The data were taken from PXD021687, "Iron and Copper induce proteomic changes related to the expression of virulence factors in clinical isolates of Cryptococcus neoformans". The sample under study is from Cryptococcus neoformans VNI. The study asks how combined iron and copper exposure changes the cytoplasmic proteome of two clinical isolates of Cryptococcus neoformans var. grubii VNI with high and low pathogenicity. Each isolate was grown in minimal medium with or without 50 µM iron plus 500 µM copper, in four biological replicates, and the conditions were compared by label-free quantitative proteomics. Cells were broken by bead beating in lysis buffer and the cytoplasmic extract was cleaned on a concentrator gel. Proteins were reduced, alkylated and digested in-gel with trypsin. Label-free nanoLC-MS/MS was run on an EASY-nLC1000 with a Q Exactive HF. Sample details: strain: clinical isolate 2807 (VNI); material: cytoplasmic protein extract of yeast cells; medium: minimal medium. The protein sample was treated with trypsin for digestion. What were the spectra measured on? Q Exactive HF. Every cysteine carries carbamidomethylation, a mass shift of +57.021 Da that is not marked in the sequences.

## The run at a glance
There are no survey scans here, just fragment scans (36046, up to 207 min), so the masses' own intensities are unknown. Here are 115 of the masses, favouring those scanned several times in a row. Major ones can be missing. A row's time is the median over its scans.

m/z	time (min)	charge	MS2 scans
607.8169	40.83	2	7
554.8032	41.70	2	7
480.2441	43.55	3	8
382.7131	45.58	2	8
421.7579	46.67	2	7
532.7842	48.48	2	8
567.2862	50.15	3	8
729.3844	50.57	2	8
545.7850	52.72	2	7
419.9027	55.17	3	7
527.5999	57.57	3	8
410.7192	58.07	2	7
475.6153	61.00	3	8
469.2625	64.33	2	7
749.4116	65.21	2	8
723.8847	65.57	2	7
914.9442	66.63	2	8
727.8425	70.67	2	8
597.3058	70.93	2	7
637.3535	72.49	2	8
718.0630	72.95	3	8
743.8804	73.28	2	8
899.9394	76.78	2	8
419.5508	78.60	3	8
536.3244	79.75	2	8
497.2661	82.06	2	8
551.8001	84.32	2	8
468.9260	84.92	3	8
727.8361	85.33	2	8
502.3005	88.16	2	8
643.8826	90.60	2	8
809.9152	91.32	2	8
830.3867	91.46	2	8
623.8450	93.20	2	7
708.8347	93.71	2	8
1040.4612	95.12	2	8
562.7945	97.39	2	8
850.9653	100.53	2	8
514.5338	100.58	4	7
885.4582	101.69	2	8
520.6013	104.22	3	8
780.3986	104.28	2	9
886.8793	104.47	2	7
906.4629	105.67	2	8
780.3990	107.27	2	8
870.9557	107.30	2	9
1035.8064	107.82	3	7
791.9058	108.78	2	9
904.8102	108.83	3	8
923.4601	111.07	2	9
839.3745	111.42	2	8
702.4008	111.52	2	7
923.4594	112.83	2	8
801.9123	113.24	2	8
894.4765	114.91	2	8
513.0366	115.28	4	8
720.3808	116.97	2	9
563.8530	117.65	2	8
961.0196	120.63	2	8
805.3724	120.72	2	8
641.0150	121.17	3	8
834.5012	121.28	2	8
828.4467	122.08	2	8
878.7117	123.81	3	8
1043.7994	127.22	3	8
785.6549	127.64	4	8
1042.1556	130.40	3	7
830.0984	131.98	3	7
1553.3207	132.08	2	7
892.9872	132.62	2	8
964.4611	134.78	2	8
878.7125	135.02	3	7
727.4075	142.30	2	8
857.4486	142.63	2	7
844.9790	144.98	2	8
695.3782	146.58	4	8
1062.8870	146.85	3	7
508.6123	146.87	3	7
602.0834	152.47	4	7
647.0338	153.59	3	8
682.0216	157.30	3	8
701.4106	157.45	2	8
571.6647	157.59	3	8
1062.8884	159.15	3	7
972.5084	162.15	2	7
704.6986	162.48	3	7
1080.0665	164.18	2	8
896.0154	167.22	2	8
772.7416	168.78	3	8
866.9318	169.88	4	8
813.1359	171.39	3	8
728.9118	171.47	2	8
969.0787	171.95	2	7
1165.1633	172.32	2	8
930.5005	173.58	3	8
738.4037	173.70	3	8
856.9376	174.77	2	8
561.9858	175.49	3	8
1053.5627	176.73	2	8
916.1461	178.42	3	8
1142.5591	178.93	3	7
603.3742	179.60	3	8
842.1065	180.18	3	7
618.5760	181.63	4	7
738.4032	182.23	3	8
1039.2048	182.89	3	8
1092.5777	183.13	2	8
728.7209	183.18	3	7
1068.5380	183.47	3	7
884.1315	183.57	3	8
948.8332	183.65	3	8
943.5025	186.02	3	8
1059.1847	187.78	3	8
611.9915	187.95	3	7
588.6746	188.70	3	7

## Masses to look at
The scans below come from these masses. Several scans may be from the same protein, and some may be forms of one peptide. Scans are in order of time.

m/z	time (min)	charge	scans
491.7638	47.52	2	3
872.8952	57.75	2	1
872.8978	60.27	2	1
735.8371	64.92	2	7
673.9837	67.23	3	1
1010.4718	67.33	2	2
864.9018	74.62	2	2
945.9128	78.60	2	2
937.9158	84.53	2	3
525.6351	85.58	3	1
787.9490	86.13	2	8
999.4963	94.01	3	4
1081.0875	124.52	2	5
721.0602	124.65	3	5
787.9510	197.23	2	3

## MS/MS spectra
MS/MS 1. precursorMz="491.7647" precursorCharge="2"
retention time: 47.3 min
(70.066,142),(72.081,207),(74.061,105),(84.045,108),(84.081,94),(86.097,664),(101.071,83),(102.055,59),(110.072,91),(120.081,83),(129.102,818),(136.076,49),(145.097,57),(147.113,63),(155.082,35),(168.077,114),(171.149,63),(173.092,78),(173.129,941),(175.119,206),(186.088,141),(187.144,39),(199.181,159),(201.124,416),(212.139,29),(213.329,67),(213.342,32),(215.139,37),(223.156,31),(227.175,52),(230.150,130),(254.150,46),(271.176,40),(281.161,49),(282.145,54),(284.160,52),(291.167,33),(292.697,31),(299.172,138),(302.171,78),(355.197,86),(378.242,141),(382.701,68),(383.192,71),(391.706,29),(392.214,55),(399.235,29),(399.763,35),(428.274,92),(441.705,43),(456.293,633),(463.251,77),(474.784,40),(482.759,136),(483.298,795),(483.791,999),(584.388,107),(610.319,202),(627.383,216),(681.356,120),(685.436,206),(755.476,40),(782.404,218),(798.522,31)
Explained peaks:
- 74.061: immonium T
- 84.081: immonium K-17
- 86.097: immonium L/I
- 120.081: immonium F
- 129.102: y1-18
- 147.113: y1
- 173.129: a2
- 201.124: b2
- 284.160: b3-18
- 291.167: y3
- 302.171: b3
- 355.197: b4-18
- 382.701: y8-18^2
- 383.192: y8-17^2
- 391.706: y8^2
- 392.214: y4
- 463.251: y5
- 482.759: precursor-18^2
- 610.319: y6
- 681.356: y7
- 782.404: y8
Candidate peptides:
1. SLTAFATGSK (0.99)

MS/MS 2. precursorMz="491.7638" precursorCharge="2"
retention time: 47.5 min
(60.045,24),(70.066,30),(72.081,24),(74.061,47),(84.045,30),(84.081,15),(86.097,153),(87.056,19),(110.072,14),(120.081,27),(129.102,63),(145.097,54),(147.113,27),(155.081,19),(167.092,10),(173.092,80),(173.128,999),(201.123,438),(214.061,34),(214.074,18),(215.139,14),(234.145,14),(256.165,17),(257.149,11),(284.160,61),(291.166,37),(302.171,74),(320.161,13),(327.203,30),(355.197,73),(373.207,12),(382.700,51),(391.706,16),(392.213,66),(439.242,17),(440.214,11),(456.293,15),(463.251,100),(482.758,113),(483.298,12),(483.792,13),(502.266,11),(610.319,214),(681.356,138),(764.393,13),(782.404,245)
The same precursor as scan 1 and at about the same time. Shared peaks include that scan's y1, y3, y4, y5, y6, y7, y8 and y8^2.
Explained peaks:
- 60.045: a1
- 74.061: immonium T
- 84.081: immonium K-17
- 86.097: immonium L/I
- 120.081: immonium F
- 129.102: y1-18
- 145.097: internal TA-28
- 147.113: y1
- 155.081: internal TA-18
- 173.092: internal TA
- 173.128: a2
- 201.123: b2
- 215.139: internal LT
- 234.145: y2
- 284.160: b3-18
- 291.166: y3
- 302.171: b3
- 320.161: internal TAF
- 355.197: b4-18
- 373.207: b4
- 382.700: y8-18^2
- 391.706: y8^2
- 392.213: y4
- 439.242: y9-18^2
- 463.251: y5
- 482.758: precursor-18^2
- 502.266: b5-18
- 610.319: y6
- 681.356: y7
- 764.393: y8-18
- 782.404: y8
Candidate peptides:
1. SLTAFATGSK (0.99)

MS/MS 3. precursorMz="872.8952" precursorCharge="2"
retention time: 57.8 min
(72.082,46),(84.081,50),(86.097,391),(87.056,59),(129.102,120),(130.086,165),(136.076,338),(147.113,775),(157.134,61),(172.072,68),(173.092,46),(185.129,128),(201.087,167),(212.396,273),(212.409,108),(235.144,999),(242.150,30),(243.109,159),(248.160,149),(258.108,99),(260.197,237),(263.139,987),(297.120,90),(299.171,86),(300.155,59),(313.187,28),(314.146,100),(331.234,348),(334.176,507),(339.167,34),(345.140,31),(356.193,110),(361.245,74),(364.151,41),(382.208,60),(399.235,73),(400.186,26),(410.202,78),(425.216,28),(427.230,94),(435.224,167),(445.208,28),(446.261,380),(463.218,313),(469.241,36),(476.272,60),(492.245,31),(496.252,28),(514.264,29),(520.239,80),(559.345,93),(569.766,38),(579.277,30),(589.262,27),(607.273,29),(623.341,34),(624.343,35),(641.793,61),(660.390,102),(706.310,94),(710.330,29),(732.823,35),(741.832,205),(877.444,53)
Explained peaks:
- 72.082: immonium V
- 84.081: immonium K-17
- 86.097: immonium L/I
- 87.056: immonium N
- 129.102: y1-18
- 130.086: y1-17
- 136.076: immonium Y
- 147.113: y1
- 173.092: internal AE-28
- 201.087: internal AE
- 235.144: a2
- 258.108: internal AEG
- 260.197: y2
- 263.139: b2
- 300.155: internal VAE
- 331.234: y3
- 334.176: b3
- 345.140: internal AEGS
- 435.224: a4
- 445.208: b4-18
- 446.261: y4
- 463.218: b4
- 492.245: a5
- 520.239: b5
- 559.345: y5
- 569.766: y10^2
- 579.277: a6
- 589.262: b6-18
- 607.273: b6
- 641.793: y12^2
- 660.390: y6
- 706.310: y13^2
- 732.823: y14-18^2
- 741.832: y14^2
- 877.444: y8
Candidate peptides:
1. YVAEGSNM(+15.99)GCTLDAIK (0.99)
Further peaks fit a co-eluting peptide: IANGASGSSGSTEFDLTK [z=2] - b2 185.129, y2 248.160, b3 299.171, b4 356.193, y3 361.245, b5 427.230, y4 476.272, b6 514.264, y5 623.341

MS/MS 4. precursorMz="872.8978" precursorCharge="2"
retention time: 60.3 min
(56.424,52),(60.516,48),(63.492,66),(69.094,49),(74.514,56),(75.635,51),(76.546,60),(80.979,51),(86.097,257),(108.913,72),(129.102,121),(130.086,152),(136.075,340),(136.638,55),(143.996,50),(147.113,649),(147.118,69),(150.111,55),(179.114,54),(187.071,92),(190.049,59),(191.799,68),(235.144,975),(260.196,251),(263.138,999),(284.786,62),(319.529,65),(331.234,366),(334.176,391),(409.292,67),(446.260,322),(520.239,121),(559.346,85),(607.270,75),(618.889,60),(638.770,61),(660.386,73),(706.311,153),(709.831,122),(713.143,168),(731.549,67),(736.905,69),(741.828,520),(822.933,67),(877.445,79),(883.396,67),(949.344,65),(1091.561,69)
Same precursor as scan 3, but 3 min later. The peaks in common include scan 3's y2, y3, y4, y5, y6, y8, y13^2 and y14^2.
Explained peaks:
- 86.097: immonium L/I
- 129.102: y1-18
- 130.086: y1-17
- 136.075: immonium Y
- 147.113: y1
- 187.071: internal EG
- 235.144: a2
- 260.196: y2
- 263.138: b2
- 331.234: y3
- 334.176: b3
- 446.260: y4
- 520.239: b5
- 559.346: y5
- 607.270: b6
- 660.386: y6
- 706.311: y13^2
- 709.831: y14-64^2
- 741.828: y14^2
- 877.445: y8
Candidate peptides:
1. YVAEGSNM(+15.99)GCTLDAIK (0.99)

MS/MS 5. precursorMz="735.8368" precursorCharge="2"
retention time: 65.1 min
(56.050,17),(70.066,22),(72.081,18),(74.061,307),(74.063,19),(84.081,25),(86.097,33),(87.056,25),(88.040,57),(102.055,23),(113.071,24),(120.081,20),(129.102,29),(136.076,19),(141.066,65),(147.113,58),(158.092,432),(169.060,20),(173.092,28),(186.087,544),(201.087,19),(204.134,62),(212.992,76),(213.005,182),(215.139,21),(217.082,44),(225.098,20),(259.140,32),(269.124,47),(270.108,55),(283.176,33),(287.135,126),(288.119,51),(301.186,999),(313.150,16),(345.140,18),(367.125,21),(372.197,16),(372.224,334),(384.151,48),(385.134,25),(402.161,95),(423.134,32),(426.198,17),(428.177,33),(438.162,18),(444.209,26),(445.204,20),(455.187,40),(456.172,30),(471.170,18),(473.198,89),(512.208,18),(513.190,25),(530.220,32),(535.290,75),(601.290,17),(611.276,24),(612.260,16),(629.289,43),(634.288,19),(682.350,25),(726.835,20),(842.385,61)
Explained peaks:
- 70.066: immonium P
- 72.081: immonium V
- 74.061: immonium T
- 84.081: immonium K-17
- 87.056: a1
- 88.040: immonium D
- 120.081: immonium F
- 129.102: y1-18
- 136.076: immonium Y
- 147.113: y1
- 158.092: a2
- 169.060: b2-17
- 173.092: internal AT
- 186.087: b2
- 204.134: y2
- 217.082: internal TD
- 259.140: a3
- 269.124: b3-18
- 270.108: b3-17
- 283.176: y3-18
- 287.135: b3
- 288.119: internal ATD
- 301.186: y3
- 345.140: internal TDAG
- 372.224: y4
- 384.151: b4-18
- 385.134: b4-17
- 402.161: b4
- 445.204: a5
- 455.187: b5-18
- 456.172: b5-17
- 471.170: internal CFY
- 473.198: b5
- 512.208: b6-18
- 513.190: b6-17
- 530.220: b6
- 535.290: y5
- 601.290: a7
- 611.276: b7-18
- 612.260: b7-17
- 629.289: b7
- 634.288: y12-18^2
- 682.350: y6
- 726.835: precursor-18^2
- 842.385: y7
Candidate peptides:
1. NATDAGVCFYAPGK (0.99)

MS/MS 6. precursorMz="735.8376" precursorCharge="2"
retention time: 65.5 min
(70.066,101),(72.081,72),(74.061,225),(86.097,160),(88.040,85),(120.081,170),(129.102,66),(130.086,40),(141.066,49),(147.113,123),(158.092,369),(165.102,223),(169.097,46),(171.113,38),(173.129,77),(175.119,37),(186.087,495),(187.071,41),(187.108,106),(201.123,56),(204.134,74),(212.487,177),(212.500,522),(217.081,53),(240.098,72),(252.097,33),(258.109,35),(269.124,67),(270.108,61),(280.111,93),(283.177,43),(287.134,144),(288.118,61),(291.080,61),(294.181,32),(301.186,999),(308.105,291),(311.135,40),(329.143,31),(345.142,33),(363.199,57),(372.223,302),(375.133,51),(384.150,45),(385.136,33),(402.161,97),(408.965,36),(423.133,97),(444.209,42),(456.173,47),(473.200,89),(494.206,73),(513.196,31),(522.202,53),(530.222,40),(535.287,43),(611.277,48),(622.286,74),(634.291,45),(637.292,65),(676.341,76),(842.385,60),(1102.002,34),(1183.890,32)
Same precursor as scan 5 and at about the same time. The peaks in common include that scan's b5, b6, y1, y2, y3, y4, y5 and y7.
Explained peaks:
- 70.066: immonium P
- 72.081: immonium V
- 74.061: immonium T
- 88.040: immonium D
- 120.081: immonium F
- 129.102: y1-18
- 130.086: y1-17
- 147.113: y1
- 158.092: a2
- 169.097: internal AP
- 186.087: b2
- 187.071: internal DA
- 187.108: y2-17
- 204.134: y2
- 217.081: internal TD
- 269.124: b3-18
- 270.108: b3-17
- 280.111: internal CF-28
- 283.177: y3-18
- 287.134: b3
- 288.118: internal ATD
- 301.186: y3
- 308.105: internal CF
- 345.142: internal TDAG
- 372.223: y4
- 384.150: b4-18
- 385.136: b4-17
- 402.161: b4
- 456.173: b5-17
- 473.200: b5
- 513.196: b6-17
- 530.222: b6
- 535.287: y5
- 611.277: b7-18
- 634.291: y12-18^2
- 842.385: y7
Candidate peptides:
1. NATDAGVCFYAPGK (0.99)

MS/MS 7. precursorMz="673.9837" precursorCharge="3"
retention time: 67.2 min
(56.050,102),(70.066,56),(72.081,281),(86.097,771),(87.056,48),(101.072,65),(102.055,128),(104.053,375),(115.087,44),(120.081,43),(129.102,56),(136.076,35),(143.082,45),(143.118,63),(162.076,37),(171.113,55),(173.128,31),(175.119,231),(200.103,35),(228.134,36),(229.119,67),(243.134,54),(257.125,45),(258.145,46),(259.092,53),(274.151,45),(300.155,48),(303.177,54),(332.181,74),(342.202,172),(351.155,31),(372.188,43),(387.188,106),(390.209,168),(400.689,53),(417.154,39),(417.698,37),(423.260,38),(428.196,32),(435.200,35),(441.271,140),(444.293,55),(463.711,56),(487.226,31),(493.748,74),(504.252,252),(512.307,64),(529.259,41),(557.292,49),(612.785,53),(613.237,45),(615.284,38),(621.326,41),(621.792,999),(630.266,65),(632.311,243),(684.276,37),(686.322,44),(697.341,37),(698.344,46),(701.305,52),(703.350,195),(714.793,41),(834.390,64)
Explained peaks:
- 72.081: immonium V
- 86.097: immonium L/I
- 87.056: immonium N
- 101.072: immonium Q
- 102.055: immonium E
- 104.053: immonium M
- 115.087: a2
- 143.082: b2
- 143.118: internal VA-28
- 171.113: internal VA
- 175.119: y1
- 200.103: internal AQ
- 228.134: internal GVA
- 243.134: internal LE
- 257.125: b3
- 258.145: internal AVS
- 300.155: internal GLE
- 303.177: y2
- 387.188: internal SGLE
- 390.209: y3
- 417.154: b4
- 417.698: y7^2
- 487.226: y4-17
- 504.252: y4
- 613.237: b7-17
- 615.284: y5-17
- 630.266: b7
- 632.311: y5
- 684.276: b8-17
- 686.322: y6-17
- 701.305: b8
- 703.350: y6
- 834.390: y7
Candidate peptides:
1. AANCGGVAVSGLEMAQNSQR (0.99)

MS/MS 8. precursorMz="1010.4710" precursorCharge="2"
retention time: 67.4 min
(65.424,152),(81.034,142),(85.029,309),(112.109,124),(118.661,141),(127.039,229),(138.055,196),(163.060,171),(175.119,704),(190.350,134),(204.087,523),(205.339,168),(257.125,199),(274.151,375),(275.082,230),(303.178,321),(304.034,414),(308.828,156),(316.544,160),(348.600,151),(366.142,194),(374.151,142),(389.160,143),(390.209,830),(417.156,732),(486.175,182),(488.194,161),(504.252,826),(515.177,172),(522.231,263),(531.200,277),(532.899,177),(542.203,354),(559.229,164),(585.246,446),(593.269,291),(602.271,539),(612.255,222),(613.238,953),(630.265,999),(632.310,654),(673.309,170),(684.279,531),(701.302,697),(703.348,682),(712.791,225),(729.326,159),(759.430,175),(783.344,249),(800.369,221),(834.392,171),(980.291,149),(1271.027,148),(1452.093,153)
The same neutral mass as scan 7, at another charge and at about the same time. The peaks in common include scan 7's b8, y1, y2, y3, y4, y5, y6 and y7.
Explained peaks:
- 175.119: y1
- 257.125: b3
- 275.082: internal NC
- 303.178: y2
- 374.151: internal CGGV
- 389.160: a4
- 390.209: y3
- 417.156: b4
- 504.252: y4
- 531.200: b6
- 602.271: y11-17^2
- 612.255: b7-18
- 613.238: b7-17
- 630.265: b7
- 632.310: y5
- 673.309: a8
- 684.279: b8-17
- 701.302: b8
- 703.348: y6
- 783.344: b9-17
- 800.369: b9
- 834.392: y7
Candidate peptides:
1. AANCGGVAVSGLEMAQNSQR (0.99)

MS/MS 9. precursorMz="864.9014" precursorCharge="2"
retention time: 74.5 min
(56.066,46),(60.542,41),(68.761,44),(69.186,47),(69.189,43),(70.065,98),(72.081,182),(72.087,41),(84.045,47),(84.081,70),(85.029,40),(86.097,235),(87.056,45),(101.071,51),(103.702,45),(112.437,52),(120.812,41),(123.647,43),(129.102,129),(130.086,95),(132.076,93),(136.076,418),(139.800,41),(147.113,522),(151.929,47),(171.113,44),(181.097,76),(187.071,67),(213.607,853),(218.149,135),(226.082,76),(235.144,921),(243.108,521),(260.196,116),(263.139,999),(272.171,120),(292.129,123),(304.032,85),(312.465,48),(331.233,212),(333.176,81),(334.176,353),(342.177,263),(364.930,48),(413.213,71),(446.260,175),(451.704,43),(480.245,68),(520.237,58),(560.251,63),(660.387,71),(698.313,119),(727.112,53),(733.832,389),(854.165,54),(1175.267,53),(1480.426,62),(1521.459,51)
Relative to scan 3, the neutral mass is about 15.99 Da lighter. The peaks in common include scan 3's b2, b3, b5, y1, y2, y3, y4 and y6. Moved by the same mass, divided by the ion's charge: scan 3's y13^2 to 698.313, y14^2 to 733.832.
Explained peaks:
- 72.081: immonium V
- 84.045: immonium E-18
- 84.081: immonium K-17
- 86.097: immonium L/I
- 87.056: immonium N
- 129.102: y1-18
- 130.086: y1-17
- 136.076: immonium Y
- 147.113: y1
- 171.113: internal VA
- 187.071: internal EG
- 235.144: a2
- 260.196: y2
- 263.139: b2
- 331.233: y3
- 334.176: b3
- 446.260: y4
- 520.237: b5
- 660.387: y6
- 698.313: y13^2
- 733.832: y14^2
Candidate peptides:
1. YVAEGSNMGCTLDAIK (0.99)

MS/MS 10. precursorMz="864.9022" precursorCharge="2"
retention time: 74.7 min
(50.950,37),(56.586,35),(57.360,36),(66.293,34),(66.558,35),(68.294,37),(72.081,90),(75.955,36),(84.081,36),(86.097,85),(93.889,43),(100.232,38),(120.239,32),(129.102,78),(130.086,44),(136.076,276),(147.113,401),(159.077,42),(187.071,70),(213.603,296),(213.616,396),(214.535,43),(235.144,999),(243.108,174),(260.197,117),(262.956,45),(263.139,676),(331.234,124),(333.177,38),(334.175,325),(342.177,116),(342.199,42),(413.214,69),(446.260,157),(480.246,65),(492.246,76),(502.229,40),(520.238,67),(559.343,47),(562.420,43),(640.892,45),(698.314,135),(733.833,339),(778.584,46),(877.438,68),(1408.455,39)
Same precursor as scan 9 and at about the same time. The peaks in common include that scan's b3, b5, y1, y2, y3, y4, y13^2 and y14^2.
Explained peaks:
- 72.081: immonium V
- 84.081: immonium K-17
- 86.097: immonium L/I
- 129.102: y1-18
- 130.086: y1-17
- 136.076: immonium Y
- 147.113: y1
- 159.077: internal EG-28
- 187.071: internal EG
- 235.144: a2
- 260.197: y2
- 263.139: b2
- 331.234: y3
- 334.175: b3
- 446.260: y4
- 492.246: a5
- 502.229: b5-18
- 520.238: b5
- 559.343: y5
- 698.314: y13^2
- 733.833: y14^2
- 877.438: y8
Candidate peptides:
1. YVAEGSNMGCTLDAIK (0.99)

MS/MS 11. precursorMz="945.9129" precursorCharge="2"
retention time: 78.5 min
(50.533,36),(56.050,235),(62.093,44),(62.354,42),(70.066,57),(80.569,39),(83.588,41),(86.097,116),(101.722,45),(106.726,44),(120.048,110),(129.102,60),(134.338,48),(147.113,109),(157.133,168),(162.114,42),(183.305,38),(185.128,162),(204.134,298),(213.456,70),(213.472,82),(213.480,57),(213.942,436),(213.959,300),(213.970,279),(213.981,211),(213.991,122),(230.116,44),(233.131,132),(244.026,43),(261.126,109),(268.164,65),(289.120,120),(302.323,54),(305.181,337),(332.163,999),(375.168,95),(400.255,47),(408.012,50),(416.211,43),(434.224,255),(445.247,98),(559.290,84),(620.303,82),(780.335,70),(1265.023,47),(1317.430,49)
Explained peaks:
- 86.097: immonium L/I
- 129.102: y1-18
- 147.113: y1
- 157.133: a2
- 185.128: b2
- 204.134: y2
- 233.131: internal IM(+15.99)-28
- 261.126: internal IM(+15.99)
- 268.164: b3-64
- 305.181: y3
- 332.163: b3
- 375.168: internal M(+15.99)IN
- 416.211: y4-18
- 434.224: y4
- 445.247: b4
- 559.290: b5
- 620.303: y5
- 780.335: y6
Candidate peptides:
1. AIM(+15.99)INCYQTCWETGK (0.99)

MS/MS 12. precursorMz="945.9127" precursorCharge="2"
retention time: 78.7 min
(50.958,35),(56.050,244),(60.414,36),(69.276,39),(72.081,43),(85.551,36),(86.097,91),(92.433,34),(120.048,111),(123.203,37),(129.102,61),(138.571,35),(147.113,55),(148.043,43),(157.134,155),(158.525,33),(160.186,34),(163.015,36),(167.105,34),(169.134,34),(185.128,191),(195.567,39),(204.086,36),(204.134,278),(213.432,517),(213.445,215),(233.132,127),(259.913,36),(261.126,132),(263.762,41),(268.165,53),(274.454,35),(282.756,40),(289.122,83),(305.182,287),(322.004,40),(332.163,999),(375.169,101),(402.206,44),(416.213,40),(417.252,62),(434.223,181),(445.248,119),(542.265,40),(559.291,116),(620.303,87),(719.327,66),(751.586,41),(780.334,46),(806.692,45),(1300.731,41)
Same precursor as scan 11 and at about the same time. Shared peaks include scan 11's b4, b5, y1, y2, y3, y4, y5 and y6.
Explained peaks:
- 86.097: immonium L/I
- 129.102: y1-18
- 147.113: y1
- 157.134: a2
- 185.128: b2
- 204.134: y2
- 233.132: internal IM(+15.99)-28
- 261.126: internal IM(+15.99)
- 268.165: b3-64
- 305.182: y3
- 332.163: b3
- 375.169: internal M(+15.99)IN
- 416.213: y4-18
- 417.252: a4
- 434.223: y4
- 445.248: b4
- 542.265: b5-17
- 559.291: b5
- 620.303: y5
- 719.327: b6
- 780.334: y6
Candidate peptides:
1. AIM(+15.99)INCYQTCWETGK (0.99)

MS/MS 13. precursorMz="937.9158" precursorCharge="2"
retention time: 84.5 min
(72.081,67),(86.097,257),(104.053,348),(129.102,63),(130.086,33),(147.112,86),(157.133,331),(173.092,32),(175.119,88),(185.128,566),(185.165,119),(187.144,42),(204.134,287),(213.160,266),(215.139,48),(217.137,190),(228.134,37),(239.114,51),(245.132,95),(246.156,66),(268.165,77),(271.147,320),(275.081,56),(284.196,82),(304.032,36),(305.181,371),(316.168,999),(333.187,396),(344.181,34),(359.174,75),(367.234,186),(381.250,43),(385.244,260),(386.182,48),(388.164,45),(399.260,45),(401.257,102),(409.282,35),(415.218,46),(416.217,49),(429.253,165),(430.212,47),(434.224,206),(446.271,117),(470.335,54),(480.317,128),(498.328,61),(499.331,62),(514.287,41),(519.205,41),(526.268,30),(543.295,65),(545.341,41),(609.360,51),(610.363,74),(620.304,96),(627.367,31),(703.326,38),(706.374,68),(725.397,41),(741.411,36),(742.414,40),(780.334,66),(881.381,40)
Compared with scan 12, this peptide measures about 15.99 Da lighter. Recurring here: scan 12's b2, y1, y2, y3, y4, y5 and y6. Moved by the same mass: scan 12's b3 to 316.168, b4 to 429.253, b5 to 543.295, b6 to 703.326.
Explained peaks:
- 86.097: immonium L/I
- 104.053: immonium M
- 129.102: y1-18
- 130.086: y1-17
- 147.112: y1
- 157.133: a2
- 185.128: b2
- 204.134: y2
- 217.137: internal IM-28
- 228.134: internal IN
- 245.132: internal IM
- 275.081: internal NC
- 305.181: y3
- 316.168: b3
- 359.174: internal MIN
- 388.164: internal INC
- 401.257: a4
- 416.217: y4-18
- 429.253: b4
- 434.224: y4
- 519.205: internal MINC
- 526.268: b5-17
- 543.295: b5
- 620.304: y5
- 703.326: b6
- 780.334: y6
- 881.381: y7
Candidate peptides:
1. AIMINCYQTCWETGK (0.99)

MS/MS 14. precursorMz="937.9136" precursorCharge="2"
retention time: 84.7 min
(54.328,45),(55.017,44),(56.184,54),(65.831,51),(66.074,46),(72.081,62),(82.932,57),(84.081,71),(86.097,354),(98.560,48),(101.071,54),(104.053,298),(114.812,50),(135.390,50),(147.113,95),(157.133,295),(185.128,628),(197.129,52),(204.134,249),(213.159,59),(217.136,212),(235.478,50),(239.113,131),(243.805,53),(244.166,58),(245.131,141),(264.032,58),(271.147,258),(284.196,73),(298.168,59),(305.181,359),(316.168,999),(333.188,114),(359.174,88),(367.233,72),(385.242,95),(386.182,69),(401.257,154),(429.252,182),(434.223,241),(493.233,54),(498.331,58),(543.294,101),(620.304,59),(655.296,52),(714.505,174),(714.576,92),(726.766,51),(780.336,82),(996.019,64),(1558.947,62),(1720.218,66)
The same precursor as scan 13 and at about the same time. Recurring here: that scan's b4, b5, y1, y2, y3, y4, y5 and y6.
Explained peaks:
- 84.081: immonium K-17
- 86.097: immonium L/I
- 101.071: immonium Q
- 104.053: immonium M
- 147.113: y1
- 157.133: a2
- 185.128: b2
- 204.134: y2
- 217.136: internal IM-28
- 245.131: internal IM
- 305.181: y3
- 316.168: b3
- 359.174: internal MIN
- 401.257: a4
- 429.252: b4
- 434.223: y4
- 543.294: b5
- 620.304: y5
- 780.336: y6
Candidate peptides:
1. AIMINCYQTCWETGK (0.99)

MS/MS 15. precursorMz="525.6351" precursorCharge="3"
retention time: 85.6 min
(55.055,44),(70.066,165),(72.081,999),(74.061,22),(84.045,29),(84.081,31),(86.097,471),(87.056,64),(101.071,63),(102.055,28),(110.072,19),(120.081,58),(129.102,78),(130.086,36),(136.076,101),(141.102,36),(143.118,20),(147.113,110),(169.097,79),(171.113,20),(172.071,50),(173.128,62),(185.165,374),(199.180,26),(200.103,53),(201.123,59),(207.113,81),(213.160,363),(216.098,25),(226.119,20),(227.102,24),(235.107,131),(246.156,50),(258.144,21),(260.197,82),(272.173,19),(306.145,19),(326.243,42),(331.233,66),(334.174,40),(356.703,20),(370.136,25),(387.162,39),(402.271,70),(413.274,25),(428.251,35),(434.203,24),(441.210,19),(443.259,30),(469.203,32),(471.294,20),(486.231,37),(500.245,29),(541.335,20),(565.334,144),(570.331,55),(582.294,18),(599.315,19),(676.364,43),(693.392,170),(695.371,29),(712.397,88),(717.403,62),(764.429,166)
Explained peaks:
- 72.081: immonium V
- 74.061: y1^2
- 84.045: immonium Q-17
- 84.081: immonium K-17
- 86.097: immonium L/I
- 87.056: immonium N
- 101.071: immonium Q
- 129.102: y1-18
- 130.086: y1-17
- 136.076: immonium Y
- 143.118: internal VA-28
- 147.113: y1
- 171.113: internal VA
- 172.071: internal GN
- 173.128: internal IS-28
- 185.165: a2
- 200.103: internal AQ
- 201.123: internal IS
- 207.113: internal YA-28
- 213.160: b2
- 216.098: internal SGA
- 235.107: internal YA
- 258.144: internal ISG
- 260.197: y2
- 306.145: internal YAA
- 326.243: b3
- 331.233: y3
- 402.271: y4
- 413.274: b4
- 434.203: internal AQYA
- 541.335: b6
- 565.334: y5
- 676.364: y6-17
- 693.392: y6
- 695.371: b8-17
- 712.397: b8
- 764.429: y7
Candidate peptides:
1. VLISGAGNVAQYAALK (0.99)

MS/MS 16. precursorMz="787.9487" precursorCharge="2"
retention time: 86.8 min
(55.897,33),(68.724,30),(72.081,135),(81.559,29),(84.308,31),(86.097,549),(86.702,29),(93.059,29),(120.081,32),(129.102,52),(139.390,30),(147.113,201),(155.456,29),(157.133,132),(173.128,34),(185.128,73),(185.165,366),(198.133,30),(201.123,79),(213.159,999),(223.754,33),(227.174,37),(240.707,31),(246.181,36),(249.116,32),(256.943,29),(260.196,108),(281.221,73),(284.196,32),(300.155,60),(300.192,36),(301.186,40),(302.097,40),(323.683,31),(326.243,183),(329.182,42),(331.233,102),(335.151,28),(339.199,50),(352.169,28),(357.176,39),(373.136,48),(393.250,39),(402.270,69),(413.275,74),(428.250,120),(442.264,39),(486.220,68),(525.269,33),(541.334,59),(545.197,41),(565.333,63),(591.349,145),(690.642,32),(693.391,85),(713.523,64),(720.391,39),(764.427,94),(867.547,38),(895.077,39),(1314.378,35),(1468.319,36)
Same neutral mass as scan 15, at another charge. Recurring here: scan 15's b6, y1, y2, y3, y4, y5, y6 and y7.
Explained peaks:
- 72.081: immonium V
- 86.097: immonium L/I
- 129.102: y1-18
- 147.113: y1
- 157.133: internal AL-28
- 173.128: internal IS-28
- 185.128: internal AL
- 185.165: a2
- 201.123: internal IS
- 213.159: b2
- 227.174: internal LI
- 260.196: y2
- 326.243: b3
- 329.182: internal ISGA
- 331.233: y3
- 402.270: y4
- 413.275: b4
- 541.334: b6
- 565.333: y5
- 693.391: y6
- 764.427: y7
Candidate peptides:
1. VLISGAGNVAQYAALK (0.99)

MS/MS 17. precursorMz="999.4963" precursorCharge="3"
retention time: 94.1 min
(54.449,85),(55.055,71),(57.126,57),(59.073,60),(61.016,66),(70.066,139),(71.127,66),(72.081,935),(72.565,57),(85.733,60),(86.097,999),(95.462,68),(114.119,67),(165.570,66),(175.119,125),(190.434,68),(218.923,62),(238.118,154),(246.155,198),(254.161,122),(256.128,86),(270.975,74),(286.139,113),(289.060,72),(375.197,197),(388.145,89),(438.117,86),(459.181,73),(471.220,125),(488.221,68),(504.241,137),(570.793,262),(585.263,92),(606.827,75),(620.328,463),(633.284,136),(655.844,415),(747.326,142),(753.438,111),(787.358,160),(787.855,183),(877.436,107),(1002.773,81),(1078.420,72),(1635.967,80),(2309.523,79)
Explained peaks:
- 70.066: immonium P
- 72.081: immonium V
- 86.097: immonium L/I
- 175.119: y1
- 238.118: internal PSA-18
- 246.155: y2
- 254.161: b2
- 256.128: internal PSA
- 286.139: internal ADV
- 375.197: y3
- 388.145: internal SNAD
- 459.181: internal SQNE
- 471.220: internal NELN
- 504.241: y4
- 570.793: b10^2
- 585.263: internal PSASQN
- 620.328: b11^2
- 633.284: y5
- 655.844: b12^2
- 747.326: y6
- 753.438: b6
- 787.358: y14^2
- 787.855: y14^2 13C
Candidate peptides:
1. RPWTLVSNADVALPSASQNELNEEEAR (0.90)

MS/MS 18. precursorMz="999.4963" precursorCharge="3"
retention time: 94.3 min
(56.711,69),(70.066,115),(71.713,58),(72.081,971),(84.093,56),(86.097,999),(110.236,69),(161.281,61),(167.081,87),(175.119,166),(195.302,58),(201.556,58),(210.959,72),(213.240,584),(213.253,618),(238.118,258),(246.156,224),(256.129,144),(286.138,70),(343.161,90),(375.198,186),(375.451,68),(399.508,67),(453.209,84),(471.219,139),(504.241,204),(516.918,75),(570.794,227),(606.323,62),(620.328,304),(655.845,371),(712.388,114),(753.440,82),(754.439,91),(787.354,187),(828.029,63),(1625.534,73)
Same precursor as scan 17 and at about the same time. The peaks in common include that scan's b10^2, b11^2, b12^2, y1, y2, y3, y4 and y14^2.
Explained peaks:
- 70.066: immonium P
- 72.081: immonium V
- 86.097: immonium L/I
- 175.119: y1
- 238.118: internal PSA-18
- 246.156: y2
- 256.129: internal PSA
- 286.138: internal ADV
- 343.161: internal PSAS
- 375.198: y3
- 471.219: internal NELN
- 504.241: y4
- 570.794: b10^2
- 620.328: b11^2
- 655.845: b12^2
- 712.388: b13^2
- 753.440: b6
- 787.354: y14^2
Candidate peptides:
1. RPWTLVSNADVALPSASQNELNEEEAR (0.90)

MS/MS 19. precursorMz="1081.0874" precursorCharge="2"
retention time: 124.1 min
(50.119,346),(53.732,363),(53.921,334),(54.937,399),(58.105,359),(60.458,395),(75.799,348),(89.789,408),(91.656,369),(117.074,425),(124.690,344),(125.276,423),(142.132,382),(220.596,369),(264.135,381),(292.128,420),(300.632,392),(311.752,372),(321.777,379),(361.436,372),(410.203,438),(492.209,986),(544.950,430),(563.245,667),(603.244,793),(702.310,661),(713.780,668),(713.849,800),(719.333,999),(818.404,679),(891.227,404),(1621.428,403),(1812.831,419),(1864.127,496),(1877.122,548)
Explained peaks:
- 264.135: a2
- 292.128: b2
- 492.209: b4
- 563.245: b5
- 603.244: b6-17
- 702.310: b7-17
- 719.333: b7
- 818.404: b8
Candidate peptides:
1. QYAEAGVVPSLVAGANIAGFVK (0.60)

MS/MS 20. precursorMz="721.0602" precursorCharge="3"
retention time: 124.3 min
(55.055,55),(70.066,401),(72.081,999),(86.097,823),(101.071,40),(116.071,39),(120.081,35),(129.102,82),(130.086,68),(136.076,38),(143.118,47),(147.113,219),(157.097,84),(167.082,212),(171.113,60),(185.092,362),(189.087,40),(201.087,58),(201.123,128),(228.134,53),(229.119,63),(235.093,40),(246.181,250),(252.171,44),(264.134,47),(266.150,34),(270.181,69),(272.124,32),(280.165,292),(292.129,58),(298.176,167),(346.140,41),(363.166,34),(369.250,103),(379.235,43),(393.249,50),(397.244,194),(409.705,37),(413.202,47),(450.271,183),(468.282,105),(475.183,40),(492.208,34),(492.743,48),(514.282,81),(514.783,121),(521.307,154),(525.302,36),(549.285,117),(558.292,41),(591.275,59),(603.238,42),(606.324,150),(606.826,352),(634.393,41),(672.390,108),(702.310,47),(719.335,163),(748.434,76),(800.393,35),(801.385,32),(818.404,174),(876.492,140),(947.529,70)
Explained peaks:
- 70.066: immonium P
- 72.081: immonium V
- 86.097: immonium L/I
- 101.071: a1
- 120.081: immonium F
- 129.102: y1-18
- 130.086: y1-17
- 136.076: immonium Y
- 143.118: internal VA-28
- 147.113: y1
- 157.097: internal GV
- 167.082: internal PS-18
- 171.113: internal VA
- 185.092: internal PS
- 201.087: internal AE
- 201.123: internal SL
- 228.134: internal NI
- 246.181: y2
- 264.134: a2
- 272.124: internal AEA
- 280.165: internal PSL-18
- 292.129: b2
- 298.176: internal PSL
- 346.140: b3-17
- 363.166: b3
- 393.249: y3
- 397.244: internal VPSL
- 450.271: y4
- 468.282: internal PSLVA
- 475.183: b4-17
- 492.208: b4
- 521.307: y5
- 525.302: internal PSLVAG
- 603.238: b6-17
- 634.393: y6
- 672.390: y14^2
- 702.310: b7-17
- 719.335: b7
- 748.434: y7
- 800.393: b8-18
- 818.404: b8
- 876.492: y9
- 947.529: y10
Candidate peptides:
1. QYAEAGVVPSLVAGANIAGFVK (0.99)

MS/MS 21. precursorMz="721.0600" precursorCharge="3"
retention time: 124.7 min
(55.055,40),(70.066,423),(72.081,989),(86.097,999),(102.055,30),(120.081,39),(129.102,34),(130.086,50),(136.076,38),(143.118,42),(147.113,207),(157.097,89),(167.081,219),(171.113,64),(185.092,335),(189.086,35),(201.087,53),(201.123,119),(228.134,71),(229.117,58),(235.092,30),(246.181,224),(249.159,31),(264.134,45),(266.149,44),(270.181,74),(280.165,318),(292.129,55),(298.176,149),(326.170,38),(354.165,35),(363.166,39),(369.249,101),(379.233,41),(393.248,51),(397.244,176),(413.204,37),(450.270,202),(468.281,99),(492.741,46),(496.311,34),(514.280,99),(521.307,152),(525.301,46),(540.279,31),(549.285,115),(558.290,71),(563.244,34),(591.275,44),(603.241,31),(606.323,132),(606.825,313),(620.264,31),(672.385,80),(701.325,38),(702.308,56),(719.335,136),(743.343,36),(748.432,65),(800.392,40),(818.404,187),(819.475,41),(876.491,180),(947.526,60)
Same precursor as scan 20 and at about the same time. Recurring here: scan 20's y2, y3, y4, y5, y7, y9, y10 and y14^2.
Explained peaks:
- 70.066: immonium P
- 72.081: immonium V
- 86.097: immonium L/I
- 102.055: immonium E
- 120.081: immonium F
- 129.102: y1-18
- 130.086: y1-17
- 136.076: immonium Y
- 143.118: internal VA-28
- 147.113: y1
- 157.097: internal GV
- 167.081: internal PS-18
- 171.113: internal VA
- 185.092: internal PS
- 201.087: internal AE
- 201.123: internal SL
- 228.134: internal NI
- 246.181: y2
- 264.134: a2
- 280.165: internal PSL-18
- 292.129: b2
- 298.176: internal PSL
- 363.166: b3
- 393.248: y3
- 397.244: internal VPSL
- 450.270: y4
- 468.281: internal PSLVA
- 521.307: y5
- 525.301: internal PSLVAG
- 563.244: b5
- 603.241: b6-17
- 620.264: b6
- 672.385: y14^2
- 701.325: b7-18
- 702.308: b7-17
- 719.335: b7
- 748.432: y7
- 800.392: b8-18
- 818.404: b8
- 819.475: y8
- 876.491: y9
- 947.526: y10
Candidate peptides:
1. QYAEAGVVPSLVAGANIAGFVK (0.99)

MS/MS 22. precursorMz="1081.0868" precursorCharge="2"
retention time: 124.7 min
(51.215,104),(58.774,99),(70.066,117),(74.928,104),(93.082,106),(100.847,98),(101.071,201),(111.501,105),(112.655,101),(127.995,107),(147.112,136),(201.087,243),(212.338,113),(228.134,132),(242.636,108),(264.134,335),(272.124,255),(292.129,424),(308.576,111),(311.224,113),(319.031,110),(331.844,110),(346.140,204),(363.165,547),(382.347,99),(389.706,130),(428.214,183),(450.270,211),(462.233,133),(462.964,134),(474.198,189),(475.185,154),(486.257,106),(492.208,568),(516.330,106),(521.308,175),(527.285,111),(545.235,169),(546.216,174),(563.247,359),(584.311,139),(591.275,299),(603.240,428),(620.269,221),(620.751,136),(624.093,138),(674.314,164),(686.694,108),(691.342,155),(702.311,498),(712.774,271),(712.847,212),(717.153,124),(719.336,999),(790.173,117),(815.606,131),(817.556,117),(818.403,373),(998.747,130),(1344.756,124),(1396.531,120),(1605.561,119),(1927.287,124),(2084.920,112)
The same neutral mass as scan 20, in a different charge state and at about the same time. The peaks in common include that scan's b2, b3, b4, b7, b8, y1, y4 and y5.
Explained peaks:
- 70.066: immonium P
- 101.071: a1
- 147.112: y1
- 201.087: internal AE
- 228.134: internal NI
- 264.134: a2
- 272.124: internal AEA
- 292.129: b2
- 346.140: b3-17
- 363.165: b3
- 450.270: y4
- 474.198: b4-18
- 475.185: b4-17
- 492.208: b4
- 521.308: y5
- 545.235: b5-18
- 546.216: b5-17
- 563.247: b5
- 603.240: b6-17
- 620.269: b6
- 691.342: a7
- 702.311: b7-17
- 719.336: b7
- 818.403: b8
Candidate peptides:
1. QYAEAGVVPSLVAGANIAGFVK (0.90)

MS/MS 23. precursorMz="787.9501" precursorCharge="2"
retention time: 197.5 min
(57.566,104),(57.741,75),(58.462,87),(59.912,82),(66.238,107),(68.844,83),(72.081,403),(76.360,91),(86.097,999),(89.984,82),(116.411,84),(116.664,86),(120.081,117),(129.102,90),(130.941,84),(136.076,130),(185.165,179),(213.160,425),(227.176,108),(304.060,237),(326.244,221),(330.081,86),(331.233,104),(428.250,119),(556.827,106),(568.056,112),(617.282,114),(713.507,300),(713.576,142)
Same neutral mass as scan 15, in a different charge state, but 112 min later. Recurring here: that scan's b2, b3 and y3.
Explained peaks:
- 72.081: immonium V
- 86.097: immonium L/I
- 129.102: y1-18
- 136.076: immonium Y
- 185.165: a2
- 213.160: b2
- 227.176: internal LI
- 326.244: b3
- 331.233: y3
Candidate peptides:
1. VLISGAGNVAQYAALK (0.60)

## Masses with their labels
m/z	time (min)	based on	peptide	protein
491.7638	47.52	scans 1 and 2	SLTAFATGSK	Glutamate dehydrogenase (J9VTK1)
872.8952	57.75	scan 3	YVAEGSNM(+15.99)GCTLDAIK	Glutamate dehydrogenase (J9VTK1)
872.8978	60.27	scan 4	YVAEGSNM(+15.99)GCTLDAIK	Glutamate dehydrogenase (J9VTK1)
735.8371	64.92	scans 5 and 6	NATDAGVCFYAPGK	Glutamate dehydrogenase (J9VTK1)
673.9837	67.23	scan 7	AANCGGVAVSGLEMAQNSQR	Glutamate dehydrogenase (J9VTK1)
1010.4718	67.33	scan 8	AANCGGVAVSGLEMAQNSQR	Glutamate dehydrogenase (J9VTK1)
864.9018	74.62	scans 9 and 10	YVAEGSNMGCTLDAIK	Glutamate dehydrogenase (J9VTK1)
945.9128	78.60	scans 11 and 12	AIM(+15.99)INCYQTCWETGK	Glutamate dehydrogenase (J9VTK1)
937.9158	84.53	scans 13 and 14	AIMINCYQTCWETGK	Glutamate dehydrogenase (J9VTK1)
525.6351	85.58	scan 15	VLISGAGNVAQYAALK	Glutamate dehydrogenase (J9VTK1)
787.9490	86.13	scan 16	VLISGAGNVAQYAALK	Glutamate dehydrogenase (J9VTK1)
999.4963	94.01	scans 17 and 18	RPWTLVSNADVALPSASQNELNEEEAR	Glutamate dehydrogenase (J9VTK1)
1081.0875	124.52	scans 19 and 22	QYAEAGVVPSLVAGANIAGFVK	Glutamate dehydrogenase (J9VTK1)
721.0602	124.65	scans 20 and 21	QYAEAGVVPSLVAGANIAGFVK	Glutamate dehydrogenase (J9VTK1)
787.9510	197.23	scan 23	VLISGAGNVAQYAALK (uncertain)	Glutamate dehydrogenase (J9VTK1), if the peptide is right

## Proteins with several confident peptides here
- Scans 1, 2, 3, 4, 5, 6, 7, 8, 9, 10, 11, 12, 13, 14, 15, 16, 17, 18, 20, 21 and 22: 8 peptides of Glutamate dehydrogenase (CNAG_01577, J9VTK1). These scans cover residues 220-235, 278-287, 295-321, 330-345, 356-389 and 403-439 of its 451 residues. Scans 19 and 23 may belong here too.